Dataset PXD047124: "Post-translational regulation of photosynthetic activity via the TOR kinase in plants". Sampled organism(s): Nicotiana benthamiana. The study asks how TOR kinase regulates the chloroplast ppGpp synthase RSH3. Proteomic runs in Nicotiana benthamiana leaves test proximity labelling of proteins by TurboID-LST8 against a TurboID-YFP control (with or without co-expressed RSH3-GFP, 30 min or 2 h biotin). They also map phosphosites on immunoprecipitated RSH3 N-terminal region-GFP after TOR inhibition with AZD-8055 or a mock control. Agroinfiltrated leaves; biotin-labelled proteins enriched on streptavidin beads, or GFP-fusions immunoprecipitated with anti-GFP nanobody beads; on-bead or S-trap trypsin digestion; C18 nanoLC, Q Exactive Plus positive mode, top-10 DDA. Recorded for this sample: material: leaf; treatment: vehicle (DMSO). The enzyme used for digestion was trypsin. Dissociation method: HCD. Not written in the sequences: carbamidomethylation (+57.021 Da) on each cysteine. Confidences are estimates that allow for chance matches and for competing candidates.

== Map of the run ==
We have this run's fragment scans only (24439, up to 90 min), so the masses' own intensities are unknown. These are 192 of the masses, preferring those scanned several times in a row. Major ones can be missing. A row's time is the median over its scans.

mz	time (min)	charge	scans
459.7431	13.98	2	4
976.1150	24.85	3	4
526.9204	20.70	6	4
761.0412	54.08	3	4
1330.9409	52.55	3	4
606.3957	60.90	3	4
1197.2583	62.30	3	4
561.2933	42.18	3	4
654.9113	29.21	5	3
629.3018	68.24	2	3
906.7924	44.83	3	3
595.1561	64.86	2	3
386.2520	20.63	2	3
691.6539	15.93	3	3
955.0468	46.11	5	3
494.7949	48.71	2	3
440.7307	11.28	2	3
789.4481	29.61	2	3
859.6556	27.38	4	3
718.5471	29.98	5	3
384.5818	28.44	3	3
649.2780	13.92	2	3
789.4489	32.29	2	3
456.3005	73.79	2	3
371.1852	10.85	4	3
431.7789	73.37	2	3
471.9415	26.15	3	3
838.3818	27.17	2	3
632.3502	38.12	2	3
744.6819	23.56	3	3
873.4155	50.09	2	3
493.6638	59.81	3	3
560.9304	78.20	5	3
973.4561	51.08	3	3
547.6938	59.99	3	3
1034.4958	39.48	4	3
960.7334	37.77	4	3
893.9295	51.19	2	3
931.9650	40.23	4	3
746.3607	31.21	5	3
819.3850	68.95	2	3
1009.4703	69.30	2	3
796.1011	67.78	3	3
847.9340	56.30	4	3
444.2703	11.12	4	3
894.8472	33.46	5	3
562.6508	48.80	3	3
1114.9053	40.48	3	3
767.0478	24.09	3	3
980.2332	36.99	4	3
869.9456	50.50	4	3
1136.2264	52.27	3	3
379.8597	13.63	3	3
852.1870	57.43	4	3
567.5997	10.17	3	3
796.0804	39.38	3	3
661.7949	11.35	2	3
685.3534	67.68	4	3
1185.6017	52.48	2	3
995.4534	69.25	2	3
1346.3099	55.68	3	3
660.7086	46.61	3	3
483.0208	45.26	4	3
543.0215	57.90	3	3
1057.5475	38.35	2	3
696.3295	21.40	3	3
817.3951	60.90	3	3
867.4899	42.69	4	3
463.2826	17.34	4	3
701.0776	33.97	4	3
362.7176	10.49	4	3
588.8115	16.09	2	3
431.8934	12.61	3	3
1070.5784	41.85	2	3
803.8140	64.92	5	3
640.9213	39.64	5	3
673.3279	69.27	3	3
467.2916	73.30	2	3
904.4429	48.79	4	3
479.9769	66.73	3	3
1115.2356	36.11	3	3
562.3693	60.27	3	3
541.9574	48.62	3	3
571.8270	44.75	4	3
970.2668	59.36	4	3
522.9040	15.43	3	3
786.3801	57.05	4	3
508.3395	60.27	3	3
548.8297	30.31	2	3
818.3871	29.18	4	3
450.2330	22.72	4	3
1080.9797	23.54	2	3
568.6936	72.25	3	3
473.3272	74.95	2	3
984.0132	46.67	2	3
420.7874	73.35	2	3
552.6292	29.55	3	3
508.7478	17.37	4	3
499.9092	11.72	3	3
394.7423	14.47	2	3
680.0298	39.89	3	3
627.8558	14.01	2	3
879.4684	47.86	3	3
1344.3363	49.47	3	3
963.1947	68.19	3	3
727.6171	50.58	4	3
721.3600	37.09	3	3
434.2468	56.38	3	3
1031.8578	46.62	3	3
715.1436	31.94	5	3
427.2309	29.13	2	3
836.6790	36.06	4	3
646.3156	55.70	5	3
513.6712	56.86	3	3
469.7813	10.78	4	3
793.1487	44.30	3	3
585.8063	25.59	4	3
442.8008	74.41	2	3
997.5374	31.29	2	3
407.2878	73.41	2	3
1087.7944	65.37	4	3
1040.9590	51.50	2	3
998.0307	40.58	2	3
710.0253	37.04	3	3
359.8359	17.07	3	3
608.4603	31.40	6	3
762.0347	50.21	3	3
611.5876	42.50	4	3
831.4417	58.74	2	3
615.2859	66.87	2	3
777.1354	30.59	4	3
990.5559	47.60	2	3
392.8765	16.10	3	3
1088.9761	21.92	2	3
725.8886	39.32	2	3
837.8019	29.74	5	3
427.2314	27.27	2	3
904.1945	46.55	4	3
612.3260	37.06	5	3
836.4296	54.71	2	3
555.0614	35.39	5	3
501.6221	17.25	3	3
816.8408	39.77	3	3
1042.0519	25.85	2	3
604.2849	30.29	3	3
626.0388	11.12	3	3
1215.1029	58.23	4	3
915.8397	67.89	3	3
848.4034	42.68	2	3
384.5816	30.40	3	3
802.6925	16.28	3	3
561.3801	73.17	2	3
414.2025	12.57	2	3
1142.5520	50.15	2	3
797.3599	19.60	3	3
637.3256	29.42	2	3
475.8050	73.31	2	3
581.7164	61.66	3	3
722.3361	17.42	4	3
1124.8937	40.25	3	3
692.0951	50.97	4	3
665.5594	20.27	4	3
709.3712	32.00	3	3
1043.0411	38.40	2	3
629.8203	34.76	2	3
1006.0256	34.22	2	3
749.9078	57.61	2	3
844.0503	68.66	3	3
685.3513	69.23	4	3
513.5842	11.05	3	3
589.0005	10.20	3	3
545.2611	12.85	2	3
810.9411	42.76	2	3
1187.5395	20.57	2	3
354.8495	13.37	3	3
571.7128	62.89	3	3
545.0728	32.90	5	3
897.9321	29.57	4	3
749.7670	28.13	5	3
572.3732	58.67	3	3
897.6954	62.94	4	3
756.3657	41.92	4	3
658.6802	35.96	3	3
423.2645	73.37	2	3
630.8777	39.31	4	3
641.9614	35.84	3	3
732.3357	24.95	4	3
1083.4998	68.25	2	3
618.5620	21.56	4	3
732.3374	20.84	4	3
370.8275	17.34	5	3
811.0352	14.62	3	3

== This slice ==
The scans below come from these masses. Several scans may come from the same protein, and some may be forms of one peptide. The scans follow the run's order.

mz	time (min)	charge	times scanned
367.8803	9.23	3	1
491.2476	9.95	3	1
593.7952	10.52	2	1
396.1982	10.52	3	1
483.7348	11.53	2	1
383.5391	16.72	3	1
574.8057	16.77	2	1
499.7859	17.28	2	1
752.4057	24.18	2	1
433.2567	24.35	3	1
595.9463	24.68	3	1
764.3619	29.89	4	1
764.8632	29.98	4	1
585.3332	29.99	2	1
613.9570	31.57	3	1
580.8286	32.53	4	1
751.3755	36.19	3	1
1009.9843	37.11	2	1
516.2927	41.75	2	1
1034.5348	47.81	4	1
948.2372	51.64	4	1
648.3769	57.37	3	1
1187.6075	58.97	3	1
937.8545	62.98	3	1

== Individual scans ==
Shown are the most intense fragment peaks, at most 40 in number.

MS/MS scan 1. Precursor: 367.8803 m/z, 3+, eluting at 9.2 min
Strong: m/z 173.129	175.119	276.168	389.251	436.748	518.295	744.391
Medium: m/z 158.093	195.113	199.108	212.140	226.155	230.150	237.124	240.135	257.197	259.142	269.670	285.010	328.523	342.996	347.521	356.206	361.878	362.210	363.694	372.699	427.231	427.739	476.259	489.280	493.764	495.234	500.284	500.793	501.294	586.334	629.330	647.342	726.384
Peaks accounted for:
- y1-NH3, 158.093
- y1, 175.119
- b2-H2O, 212.140
- KP internal, 226.155
- b2, 230.150
- KK internal, 257.197
- y2-NH3, 259.142
- y2, 276.168
- p-H2O³⁺, 361.878
- y6-H2O²⁺, 363.694
- y6²⁺, 372.699
- y3, 389.251
- y7-H2O²⁺, 427.739
- y7²⁺, 436.748
- y4-H2O, 500.284
- y8²⁺, 500.793
- y8²⁺ 13C, 501.294
- y4, 518.295
- y5-H2O, 629.330
- y5, 647.342
- y6-H2O, 726.384
- y6, 744.391
Candidate sequences:
1. TKKPEEITR (0.99)

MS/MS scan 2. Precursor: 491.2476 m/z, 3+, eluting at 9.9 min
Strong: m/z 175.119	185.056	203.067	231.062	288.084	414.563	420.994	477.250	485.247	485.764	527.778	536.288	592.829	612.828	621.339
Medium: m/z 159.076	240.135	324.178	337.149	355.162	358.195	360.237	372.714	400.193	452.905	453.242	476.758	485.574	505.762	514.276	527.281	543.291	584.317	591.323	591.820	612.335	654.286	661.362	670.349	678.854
Peaks accounted for:
- y1, 175.119
- a2, 203.067
- b2, 231.062
- b3, 288.084
- PEQ-H2O internal, 337.149
- PEQ internal, 355.162
- y5²⁺, 372.714
- y10³⁺, 414.563
- y11³⁺, 452.905
- y11³⁺ 13C, 453.242
- y7-H2O²⁺, 476.758
- y7-NH3²⁺, 477.250
- p-H2O³⁺, 485.247
- p-NH3³⁺, 485.574
- y7²⁺, 485.764
- y8-H2O²⁺, 527.281
- y8-NH3²⁺, 527.778
- y8²⁺, 536.288
- y9-NH3²⁺, 584.317
- y9²⁺, 592.829
- y10-H2O²⁺, 612.335
- y10-NH3²⁺, 612.828
- y10²⁺, 621.339
- y11²⁺, 678.854
Candidate sequences:
1. DDGLTPEQRRER (0.99)

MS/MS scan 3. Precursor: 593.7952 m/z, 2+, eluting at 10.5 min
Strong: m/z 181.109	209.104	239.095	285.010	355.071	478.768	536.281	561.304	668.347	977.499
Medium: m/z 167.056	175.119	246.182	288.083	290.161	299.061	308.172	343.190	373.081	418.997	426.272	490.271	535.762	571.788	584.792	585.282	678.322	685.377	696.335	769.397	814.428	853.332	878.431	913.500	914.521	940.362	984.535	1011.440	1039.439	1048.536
Compared with scan 2, the neutral mass is about 285.15 Da lighter. Recurring here: scan 2's b3 and y1. Shifted by that mass, divided by the ion's charge: that scan's y7²⁺ to 343.190 (y5²⁺ here), y10²⁺ to 478.768 (y8²⁺ here), y11²⁺ to 536.281 (y9²⁺ here).
Peaks accounted for:
- y1, 175.119
- b3, 288.083
- y5²⁺, 343.190
- y8²⁺, 478.768
- y9²⁺, 536.281
- p-H2O²⁺, 584.792
- p-NH3²⁺, 585.282
- y5-NH3, 668.347
- y5, 685.377
- y6-NH3, 769.397
Candidate sequences:
1. DDGLTPEQRR (0.99)

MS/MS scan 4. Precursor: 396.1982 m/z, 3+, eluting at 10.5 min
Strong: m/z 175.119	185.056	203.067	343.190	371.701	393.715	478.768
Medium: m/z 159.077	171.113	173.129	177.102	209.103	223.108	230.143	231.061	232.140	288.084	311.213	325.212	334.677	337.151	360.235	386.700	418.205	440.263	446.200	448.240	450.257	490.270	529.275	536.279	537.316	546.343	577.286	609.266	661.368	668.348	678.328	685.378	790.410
Same neutral mass as scan 3, in a different charge state and at about the same time. Shared peaks include scan 3's b3, y1, y5, y5²⁺, y8²⁺ and y9²⁺.
Peaks accounted for:
- GL internal, 171.113
- y1, 175.119
- a2, 203.067
- y3²⁺, 230.143
- b2, 231.061
- b3, 288.084
- y5-NH3²⁺, 334.677
- y5²⁺, 343.190
- y6²⁺, 393.715
- y7²⁺, 450.257
- y8²⁺, 478.768
- y9²⁺, 536.279
- y5-NH3, 668.348
- y5, 685.378
Candidate sequences:
1. DDGLTPEQRR (0.99)

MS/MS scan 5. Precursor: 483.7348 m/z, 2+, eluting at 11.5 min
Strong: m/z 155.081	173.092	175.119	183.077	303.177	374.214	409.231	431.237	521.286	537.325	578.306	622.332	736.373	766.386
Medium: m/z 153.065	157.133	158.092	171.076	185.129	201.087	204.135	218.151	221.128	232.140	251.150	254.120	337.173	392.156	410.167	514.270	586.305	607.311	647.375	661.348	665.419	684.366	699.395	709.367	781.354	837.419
Peaks accounted for:
- y1-NH3, 158.092
- a2, 173.092
- y1, 175.119
- b2-H2O, 183.077
- b2, 201.087
- y2, 232.140
- y3, 303.177
- y4, 374.214
- y5, 521.286
- y6, 622.332
- y7, 709.367
- y8, 766.386
- y9, 837.419
Candidate sequences:
1. EAGSTFAAGR (0.99)

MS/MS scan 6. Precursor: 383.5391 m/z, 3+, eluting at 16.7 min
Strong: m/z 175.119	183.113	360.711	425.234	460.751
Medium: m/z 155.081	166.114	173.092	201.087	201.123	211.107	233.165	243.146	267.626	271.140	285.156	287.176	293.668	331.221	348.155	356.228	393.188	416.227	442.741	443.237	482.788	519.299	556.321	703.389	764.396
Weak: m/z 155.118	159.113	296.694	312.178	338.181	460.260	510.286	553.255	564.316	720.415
Peaks accounted for:
- y2²⁺, 166.114
- AE-CO internal, 173.092
- y1, 175.119
- AE internal, 201.087
- a2, 201.123
- b2-H2O, 211.107
- y4²⁺, 287.176
- y2, 331.221
- AEF internal, 348.155
- y5²⁺, 360.711
- y6-H2O²⁺, 416.227
- y6²⁺, 425.234
- y3-NH3, 443.237
- y3, 460.260
- y7²⁺, 460.751
- y8²⁺, 510.286
- y4-NH3, 556.321
- y5-NH3, 703.389
- y5, 720.415
Candidate sequences:
1. EVAEFIERR (0.99)

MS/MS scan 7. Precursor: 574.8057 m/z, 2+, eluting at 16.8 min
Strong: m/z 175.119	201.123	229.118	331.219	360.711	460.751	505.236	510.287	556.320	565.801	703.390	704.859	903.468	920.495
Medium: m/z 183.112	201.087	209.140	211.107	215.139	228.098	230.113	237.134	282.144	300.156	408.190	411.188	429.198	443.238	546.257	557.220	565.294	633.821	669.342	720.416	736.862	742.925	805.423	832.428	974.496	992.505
The same neutral mass as scan 6, at another charge and at about the same time. Shared peaks include scan 6's y1, y2, y5, y5²⁺, y7²⁺ and y8²⁺.
Peaks accounted for:
- y1, 175.119
- AE internal, 201.087
- a2, 201.123
- b2-H2O, 211.107
- b2, 229.118
- b3-H2O, 282.144
- b3, 300.156
- y2, 331.219
- y5²⁺, 360.711
- b4-H2O, 411.188
- b4, 429.198
- y3-NH3, 443.238
- y7²⁺, 460.751
- y8²⁺, 510.287
- y4-NH3, 556.320
- p-H2O²⁺, 565.801
- y5-NH3, 703.390
- y5, 720.416
- y6-NH3, 832.428
- y7-NH3, 903.468
- y7, 920.495
- b8, 974.496
Candidate sequences:
1. EVAEFIERR (0.99)

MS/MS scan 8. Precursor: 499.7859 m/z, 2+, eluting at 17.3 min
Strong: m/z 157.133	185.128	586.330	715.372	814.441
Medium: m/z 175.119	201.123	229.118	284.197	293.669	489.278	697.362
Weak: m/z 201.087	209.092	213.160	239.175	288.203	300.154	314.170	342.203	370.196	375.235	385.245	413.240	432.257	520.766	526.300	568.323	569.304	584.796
Peaks accounted for:
- IA-CO internal, 157.133
- y1, 175.119
- IA internal, 185.128
- AE internal, 201.087
- SI internal, 201.123
- b2, 213.160
- b3, 284.197
- y2, 288.203
- y6²⁺, 293.669
- IAE internal, 314.170
- y3, 375.235
- a4, 385.245
- b4, 413.240
- y4, 432.257
- y5, 489.278
- y6-H2O, 568.323
- y6-NH3, 569.304
- y6, 586.330
- y7-H2O, 697.362
- y7, 715.372
Candidate sequences:
1. VIAEPGGSIR (0.99)

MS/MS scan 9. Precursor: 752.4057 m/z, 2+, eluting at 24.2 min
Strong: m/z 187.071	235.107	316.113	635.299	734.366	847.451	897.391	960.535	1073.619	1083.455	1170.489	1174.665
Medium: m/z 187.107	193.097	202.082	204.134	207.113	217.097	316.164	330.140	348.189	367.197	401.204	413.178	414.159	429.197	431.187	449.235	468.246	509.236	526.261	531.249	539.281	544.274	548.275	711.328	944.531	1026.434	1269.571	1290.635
Peaks accounted for:
- GE internal, 187.071
- y2-NH3, 187.107
- b2, 202.082
- y2, 204.134
- b3, 330.140
- y4, 348.189
- b4-H2O, 413.178
- b4-NH3, 414.159
- b4, 431.187
- y5, 449.235
- b5-H2O, 526.261
- b5, 544.274
- y7, 635.299
- y8, 734.366
- y9, 847.451
- y10, 960.535
- y11, 1073.619
- y12, 1174.665
Candidate sequences:
1. SNQTLILVGETGSGK (0.99)

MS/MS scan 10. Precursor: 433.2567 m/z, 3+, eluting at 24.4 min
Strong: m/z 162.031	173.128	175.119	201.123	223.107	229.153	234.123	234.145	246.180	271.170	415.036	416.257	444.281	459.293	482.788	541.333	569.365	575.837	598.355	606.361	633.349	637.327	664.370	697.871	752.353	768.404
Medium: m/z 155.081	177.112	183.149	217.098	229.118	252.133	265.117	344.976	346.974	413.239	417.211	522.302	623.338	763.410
Peaks accounted for:
- y2, 234.145
- GPP internal, 252.133
- y5²⁺, 271.170
- y4, 444.281
- y5, 541.333
- b5, 569.365
- y6, 598.355
Candidate sequences:
1. KVLLDMGPPISK (0.90)

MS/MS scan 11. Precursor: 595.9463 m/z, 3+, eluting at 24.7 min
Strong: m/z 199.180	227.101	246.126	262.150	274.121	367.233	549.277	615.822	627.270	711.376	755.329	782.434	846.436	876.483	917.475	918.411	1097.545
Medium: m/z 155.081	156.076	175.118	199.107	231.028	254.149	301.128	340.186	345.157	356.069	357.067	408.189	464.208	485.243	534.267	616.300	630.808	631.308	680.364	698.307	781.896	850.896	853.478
Peaks accounted for:
- y1, 175.118
- y2, 262.150
- b2, 301.128
- y4, 464.208
- y5, 627.270
- y6, 698.307
- y7, 755.329
- b9, 918.411
Candidate sequences:
1. HYLAMTSGGLGAYSDSR (0.99)

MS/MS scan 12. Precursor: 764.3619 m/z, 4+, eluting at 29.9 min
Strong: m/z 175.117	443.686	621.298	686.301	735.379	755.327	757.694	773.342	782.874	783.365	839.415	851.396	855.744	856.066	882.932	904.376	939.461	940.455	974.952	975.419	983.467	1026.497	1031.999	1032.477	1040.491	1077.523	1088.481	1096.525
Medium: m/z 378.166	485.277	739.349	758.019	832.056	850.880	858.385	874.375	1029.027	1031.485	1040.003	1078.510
Peaks accounted for:
- y1, 175.117
- b7-H2O²⁺, 378.166
- b8-H2O²⁺, 443.686
- b6, 686.301
- y13²⁺, 739.349
- b7-H2O, 755.327
- b7, 773.342
- y14²⁺, 782.874
- y15²⁺, 839.415
- y16²⁺, 882.932
- b8, 904.376
- y8, 940.455
- y18-NH3²⁺, 974.952
- b9, 975.419
- y18²⁺, 983.467
- y19-NH3²⁺, 1031.485
- y19²⁺, 1040.003
- y9, 1077.523
Candidate sequences:
1. RDADEVSMALSNSISSEALHGDISQHQR at M+1 (0.85)

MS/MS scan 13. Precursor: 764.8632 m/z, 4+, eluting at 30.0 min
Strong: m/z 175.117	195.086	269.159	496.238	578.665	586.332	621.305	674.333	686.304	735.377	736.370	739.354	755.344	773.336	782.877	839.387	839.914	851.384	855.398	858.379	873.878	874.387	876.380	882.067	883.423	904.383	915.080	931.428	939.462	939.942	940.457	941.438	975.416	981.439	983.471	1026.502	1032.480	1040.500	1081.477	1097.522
Peaks accounted for:
- y1, 175.117
- b6, 686.304
- y13²⁺, 739.354
- b7, 773.336
- y14²⁺, 782.877
- a8, 876.380
- y7, 883.423
- b8, 904.383
- y17-H2O²⁺, 931.428
- y8, 940.457
- b9, 975.416
- y19²⁺, 1040.500
Candidate sequences:
1. RDADEVSMALSN(deam)SISSEALHGDISQHQR at M+2 (0.45)
2. RDADEVSMALSNSISSEALHGDISQHQR at M+3 (0.40)
Deamidation and a 13C precursor both add about 1 Da.

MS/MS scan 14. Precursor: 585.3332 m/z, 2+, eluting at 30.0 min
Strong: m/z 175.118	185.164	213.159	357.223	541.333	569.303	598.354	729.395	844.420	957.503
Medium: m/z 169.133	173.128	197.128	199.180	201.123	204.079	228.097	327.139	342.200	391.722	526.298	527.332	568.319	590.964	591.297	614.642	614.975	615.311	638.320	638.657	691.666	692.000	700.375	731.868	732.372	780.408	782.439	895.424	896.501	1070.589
Peaks accounted for:
- IS-CO internal, 173.128
- a2, 185.164
- IS internal, 201.123
- b2, 213.159
- LLD internal, 342.200
- y5, 541.333
- y6, 598.354
- y7, 729.395
- y8, 844.420
- y9, 957.503
- y10, 1070.589
Candidate sequences:
1. VLLDMGPPISK (0.99)

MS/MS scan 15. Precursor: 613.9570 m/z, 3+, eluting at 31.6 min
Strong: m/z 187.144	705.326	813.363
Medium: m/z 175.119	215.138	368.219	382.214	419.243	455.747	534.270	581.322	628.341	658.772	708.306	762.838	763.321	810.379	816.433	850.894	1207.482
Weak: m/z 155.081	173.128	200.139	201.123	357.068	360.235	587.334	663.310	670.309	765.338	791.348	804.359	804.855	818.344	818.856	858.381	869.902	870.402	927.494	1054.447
Peaks accounted for:
- y1, 175.119
- a2, 187.144
- b2, 215.138
- y3, 419.243
- y4, 534.270
- y5, 663.310
- y11²⁺, 705.326
- y12²⁺, 762.838
- y13-H2O²⁺, 804.359
- y13-NH3²⁺, 804.855
- y6, 810.379
- y13²⁺, 813.363
- y14²⁺, 869.902
- y14²⁺ 13C, 870.402
- y8, 1054.447
Candidate sequences:
1. TLTDAQRDEFEDMLR (0.99)

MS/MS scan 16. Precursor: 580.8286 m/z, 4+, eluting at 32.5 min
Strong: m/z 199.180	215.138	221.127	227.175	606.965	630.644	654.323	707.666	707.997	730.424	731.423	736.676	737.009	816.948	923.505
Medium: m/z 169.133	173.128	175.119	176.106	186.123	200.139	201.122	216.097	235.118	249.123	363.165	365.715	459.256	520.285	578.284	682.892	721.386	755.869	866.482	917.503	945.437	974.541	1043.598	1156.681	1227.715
Peaks accounted for:
- y1, 175.119
- a2, 199.180
- LT internal, 215.138
- TN internal, 216.097
- FT-CO internal, 221.127
- b2, 227.175
- PH internal, 235.118
- FT internal, 249.123
- FTN internal, 363.165
- y6²⁺, 365.715
- PLTF internal, 459.256
- y4, 520.285
- y12²⁺, 682.892
- y6, 730.424
- y13²⁺, 731.423
- y15²⁺, 816.948
- y16²⁺, 866.482
- y17²⁺, 923.505
- y9, 1043.598
- y10, 1156.681
- y11, 1227.715
Candidate sequences:
1. IIFTNVGNPHALGQKPLTFPR (0.99)

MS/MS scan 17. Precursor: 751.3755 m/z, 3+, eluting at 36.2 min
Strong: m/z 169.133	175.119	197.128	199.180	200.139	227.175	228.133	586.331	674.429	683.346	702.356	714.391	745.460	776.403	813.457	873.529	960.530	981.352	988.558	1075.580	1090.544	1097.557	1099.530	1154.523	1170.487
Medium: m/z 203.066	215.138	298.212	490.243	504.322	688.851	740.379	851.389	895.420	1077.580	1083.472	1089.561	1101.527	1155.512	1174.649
Peaks accounted for:
- b2, 203.066
- y4, 504.322
- y6, 674.429
- y7, 745.460
- y9, 873.529
- y10, 988.558
- y11, 1075.580
- y12, 1174.649
Candidate sequences:
1. SDGTTTAGTASQVSDGAAAVLLMK (0.90)

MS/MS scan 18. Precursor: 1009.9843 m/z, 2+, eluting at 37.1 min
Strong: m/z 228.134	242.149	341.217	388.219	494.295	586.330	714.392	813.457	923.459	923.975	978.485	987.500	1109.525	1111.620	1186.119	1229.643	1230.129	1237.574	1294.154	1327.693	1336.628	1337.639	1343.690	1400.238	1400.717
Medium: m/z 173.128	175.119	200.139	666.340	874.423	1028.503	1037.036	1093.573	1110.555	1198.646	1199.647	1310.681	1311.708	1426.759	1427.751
Peaks accounted for:
- y4, 388.219
- y9, 874.423
- y12, 1237.574
- y13, 1336.628
- y13 13C, 1337.639
Candidate sequences:
1. LYQEFVESFSVDNAPGSK at M+2 (0.60)

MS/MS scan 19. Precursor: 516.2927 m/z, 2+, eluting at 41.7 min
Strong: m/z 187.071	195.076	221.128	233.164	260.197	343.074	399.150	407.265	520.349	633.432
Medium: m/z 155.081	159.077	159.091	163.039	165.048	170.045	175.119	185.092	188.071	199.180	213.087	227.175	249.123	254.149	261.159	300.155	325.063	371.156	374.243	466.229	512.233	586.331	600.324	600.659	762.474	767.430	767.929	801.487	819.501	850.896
Peaks accounted for:
- TG internal, 159.077
- a2, 185.092
- GE internal, 187.071
- b2-H2O, 195.076
- LI-CO internal, 199.180
- b2, 213.087
- LI internal, 227.175
- IF-CO internal, 233.164
- y2, 260.197
- IF internal, 261.159
- GEL internal, 300.155
- a4, 371.156
- LIF internal, 374.243
- b4, 399.150
- y3, 407.265
- b5, 512.233
- y4, 520.349
- y5, 633.432
- y6, 762.474
- y7-H2O, 801.487
- y7, 819.501
Candidate sequences:
1. (pyro)-QTGELIFLK (0.99)

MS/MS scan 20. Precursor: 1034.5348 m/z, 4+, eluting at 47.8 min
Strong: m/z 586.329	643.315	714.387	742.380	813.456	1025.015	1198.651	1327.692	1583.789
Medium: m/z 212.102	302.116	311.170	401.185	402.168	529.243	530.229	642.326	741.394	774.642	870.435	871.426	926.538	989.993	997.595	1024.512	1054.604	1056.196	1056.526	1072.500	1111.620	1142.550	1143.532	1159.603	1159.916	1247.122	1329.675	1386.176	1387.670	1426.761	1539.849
Peaks accounted for:
- y17²⁺, 989.993
- y8, 1024.512
- y28³⁺, 1056.196
- y28³⁺ 13C, 1056.526
- y22²⁺, 1247.122
- y24²⁺, 1386.176
- y11, 1387.670
- y28²⁺, 1583.789
Candidate sequences:
1. VASISLSPNVPGQIFMGLMVNPPKPGDISYDQYVRESK at M+1 (0.55)

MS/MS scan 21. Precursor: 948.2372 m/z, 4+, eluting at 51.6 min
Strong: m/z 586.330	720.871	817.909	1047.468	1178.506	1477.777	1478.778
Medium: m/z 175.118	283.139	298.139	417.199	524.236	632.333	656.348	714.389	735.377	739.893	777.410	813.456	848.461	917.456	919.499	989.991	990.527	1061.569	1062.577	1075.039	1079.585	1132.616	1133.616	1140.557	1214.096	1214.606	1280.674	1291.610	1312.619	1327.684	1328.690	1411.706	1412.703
Peaks accounted for:
- y1, 175.118
- y12²⁺, 720.871
- y14²⁺, 817.909
- y17²⁺, 989.991
- y19²⁺, 1075.039
- y20²⁺, 1140.557
- y21²⁺, 1214.096
- y21²⁺ 13C, 1214.606
- y11, 1312.619
- y25²⁺, 1411.706
Candidate sequences:
1. VASISLSPNVPGQIFMGLMVNPPKPGDISYDQYVR (0.90)

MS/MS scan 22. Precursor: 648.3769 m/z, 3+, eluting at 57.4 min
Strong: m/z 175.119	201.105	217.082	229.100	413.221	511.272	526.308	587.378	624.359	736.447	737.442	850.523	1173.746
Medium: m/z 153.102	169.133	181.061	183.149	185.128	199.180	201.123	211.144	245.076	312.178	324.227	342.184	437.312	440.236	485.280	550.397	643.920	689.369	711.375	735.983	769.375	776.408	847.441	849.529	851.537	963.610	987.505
Peaks accounted for:
- y1, 175.119
- IP-CO internal, 183.149
- LA internal, 185.128
- PM-CO internal, 201.105
- IP internal, 211.144
- a2, 217.082
- PM internal, 229.100
- b2, 245.076
- y2, 312.178
- IPL internal, 324.227
- PML internal, 342.184
- PMLA internal, 413.221
- IPLL internal, 437.312
- y3, 440.236
- y4, 511.272
- PMLAI internal, 526.308
- PLLLL internal, 550.397
- y10²⁺, 587.378
- y5, 624.359
- y11²⁺, 643.920
- y13²⁺, 735.983
- y6, 737.442
- y7, 850.523
- y8, 963.610
- y10, 1173.746
Candidate sequences:
1. DEPMLAIPLLLLIAQHR (0.99)

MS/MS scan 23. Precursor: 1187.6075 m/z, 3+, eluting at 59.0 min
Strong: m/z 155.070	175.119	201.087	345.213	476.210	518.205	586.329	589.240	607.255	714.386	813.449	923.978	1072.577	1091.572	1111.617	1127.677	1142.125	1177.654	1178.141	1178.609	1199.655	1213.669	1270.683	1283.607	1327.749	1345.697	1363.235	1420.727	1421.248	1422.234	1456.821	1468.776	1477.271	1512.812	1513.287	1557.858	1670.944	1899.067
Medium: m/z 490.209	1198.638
Peaks accounted for:
- b2, 201.087
- y3, 345.213
- b5-H2O, 518.205
- b6-H2O, 589.240
- b6, 607.255
- y10, 1127.677
- y21²⁺, 1142.125
- y22²⁺, 1177.654
- y24²⁺, 1270.683
- y26²⁺, 1363.235
- y27²⁺, 1420.727
- y13, 1456.821
- y28-NH3²⁺, 1468.776
- y28²⁺, 1477.271
- y29²⁺, 1512.812
- y14, 1557.858
- y15, 1670.944
- y17, 1899.067
Candidate sequences:
1. EAMGFALDNADAAGEVVEVLTESLTLKETPIPTK at M+1 (0.90)

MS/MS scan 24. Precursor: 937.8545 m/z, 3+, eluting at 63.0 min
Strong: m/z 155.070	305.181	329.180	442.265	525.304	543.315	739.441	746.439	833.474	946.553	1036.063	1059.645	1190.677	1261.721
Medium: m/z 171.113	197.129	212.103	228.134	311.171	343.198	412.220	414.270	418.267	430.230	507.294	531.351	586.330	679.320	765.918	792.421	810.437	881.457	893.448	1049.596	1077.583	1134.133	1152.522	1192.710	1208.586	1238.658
Peaks accounted for:
- b2, 171.113
- PV internal, 197.129
- PGG internal, 212.103
- y3, 305.181
- b4-H2O, 311.171
- b4, 329.180
- ASAI internal, 343.198
- a5, 414.270
- y4, 418.267
- b5, 442.265
- PVPGGV internal, 507.294
- b6-H2O, 525.304
- y5, 531.351
- b6, 543.315
- b8, 739.441
- y7, 746.439
- y8, 833.474
- y9, 946.553
- y21²⁺, 1036.063
- b12, 1049.596
- y10, 1059.645
- y23²⁺, 1134.133
- y11, 1190.677
- y12, 1261.721
Candidate sequences:
1. VASAITPVPGGVGPMTIAMLLSNTLLSAK at M+2 (0.99)

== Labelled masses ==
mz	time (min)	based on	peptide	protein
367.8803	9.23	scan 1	TKKPEEITR	Bifunctional protein FolD 4, chloroplastic-like (A0A1U7Y8G4)
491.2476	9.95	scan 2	DDGLTPEQRRER	Small EDRK-rich factor 2-like (A0A1U7WCV1)
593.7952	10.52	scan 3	DDGLTPEQRR	Small EDRK-rich factor 2-like (A0A1U7WCV1)
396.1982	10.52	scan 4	DDGLTPEQRR	Small EDRK-rich factor 2-like (A0A1U7WCV1)
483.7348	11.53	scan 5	EAGSTFAAGR	U2 snRNP-associated SURP motif-containing protein-like isoform X1 (A0A1U7XUS8)
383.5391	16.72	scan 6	EVAEFIERR	Glutamate--glyoxylate aminotransferase 2 (A0A1U7VJI5)
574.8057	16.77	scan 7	EVAEFIERR	Glutamate--glyoxylate aminotransferase 2 (A0A1U7VJI5)
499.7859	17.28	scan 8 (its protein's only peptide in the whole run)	VIAEPGGSIR	Bifunctional purine biosynthesis protein purH (A0A1U7WDW5) (rests on one peptide)
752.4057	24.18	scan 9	SNQTLILVGETGSGK	RNA helicase (A0A1U7W7U4)
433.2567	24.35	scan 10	KVLLDMGPPISK	Glutamate--glyoxylate aminotransferase 2 (A0A1U7VJI5)
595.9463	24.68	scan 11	HYLAMTSGGLGAYSDSR	Glutamate--glyoxylate aminotransferase 2 (A0A1U7VJI5)
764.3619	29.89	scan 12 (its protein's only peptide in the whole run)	RDADEVSMALSNSISSEALHGDISQHQR at M+1	RNA helicase (A0A1U7XSN0) (rests on one peptide)
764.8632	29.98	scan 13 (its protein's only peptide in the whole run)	RDADEVSMALSN(deam)SISSEALHGDISQHQR at M+2 (uncertain)	RNA helicase (A0A1U7XSN0) (rests on one peptide)
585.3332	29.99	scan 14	VLLDMGPPISK	Glutamate--glyoxylate aminotransferase 2 (A0A1U7VJI5)
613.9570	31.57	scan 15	TLTDAQRDEFEDMLR	U2 snRNP-associated SURP motif-containing protein-like isoform X1 (A0A1U7XUS8)
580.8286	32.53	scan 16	IIFTNVGNPHALGQKPLTFPR	Glutamate--glyoxylate aminotransferase 2 (A0A1U7VJI5)
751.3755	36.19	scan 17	SDGTTTAGTASQVSDGAAAVLLMK	acetyl-CoA C-acyltransferase (A0A1U7YAL7)
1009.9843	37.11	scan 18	LYQEFVESFSVDNAPGSK at M+2 (uncertain)	U2 snRNP-associated SURP motif-containing protein-like isoform X1 (A0A1U7XUS8), if the peptide is right
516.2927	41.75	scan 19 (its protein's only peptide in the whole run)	(pyro)-QTGELIFLK	HMG-Y-related protein A (A0A1U7YGQ8) (rests on one peptide)
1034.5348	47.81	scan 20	VASISLSPNVPGQIFMGLMVNPPKPGDISYDQYVRESK at M+1 (uncertain)	Glutamate--glyoxylate aminotransferase 2 (A0A1U7VJI5), if the peptide is right
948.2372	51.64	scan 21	VASISLSPNVPGQIFMGLMVNPPKPGDISYDQYVR	Glutamate--glyoxylate aminotransferase 2 (A0A1U7VJI5)
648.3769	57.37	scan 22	DEPMLAIPLLLLIAQHR	THO complex subunit 2 (A0A1U7UVN6)
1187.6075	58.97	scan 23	EAMGFALDNADAAGEVVEVLTESLTLKETPIPTK at M+1	U2 snRNP-associated SURP motif-containing protein-like isoform X1 (A0A1U7XUS8)
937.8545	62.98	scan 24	VASAITPVPGGVGPMTIAMLLSNTLLSAK at M+2	Bifunctional protein FolD 4, chloroplastic-like (A0A1U7Y8G4)

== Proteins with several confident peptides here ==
- Scans 1 and 24: 2 peptides of Bifunctional protein FolD 4, chloroplastic-like (LOC104241860, A0A1U7Y8G4, Nicotiana sylvestris). These scans cover residues 270-278 and 335-363 of its 369 residues.
- Scans 2, 3 and 4: 2 peptides of Small EDRK-rich factor 2-like (LOC104222519, A0A1U7WCV1, Nicotiana sylvestris). These scans cover residues 26-37 of its 66 residues.
- Scans 5, 15 and 23: 3 peptides of U2 snRNP-associated SURP motif-containing protein-like isoform X1 (LOC104237734, A0A1U7XUS8, Nicotiana sylvestris). These scans cover residues 418-427, 436-450 and 461-494 of its 947 residues. Scan 18 may belong here too.
- Scans 6, 7, 10, 11, 14, 16 and 21: 6 peptides of Glutamate--glyoxylate aminotransferase 2 (LOC104216677, A0A1U7VJI5, Nicotiana sylvestris). These scans cover residues 40-60, 91-107, 115-123, 268-279 and 320-354 of its 481 residues. Scan 20 may belong here too.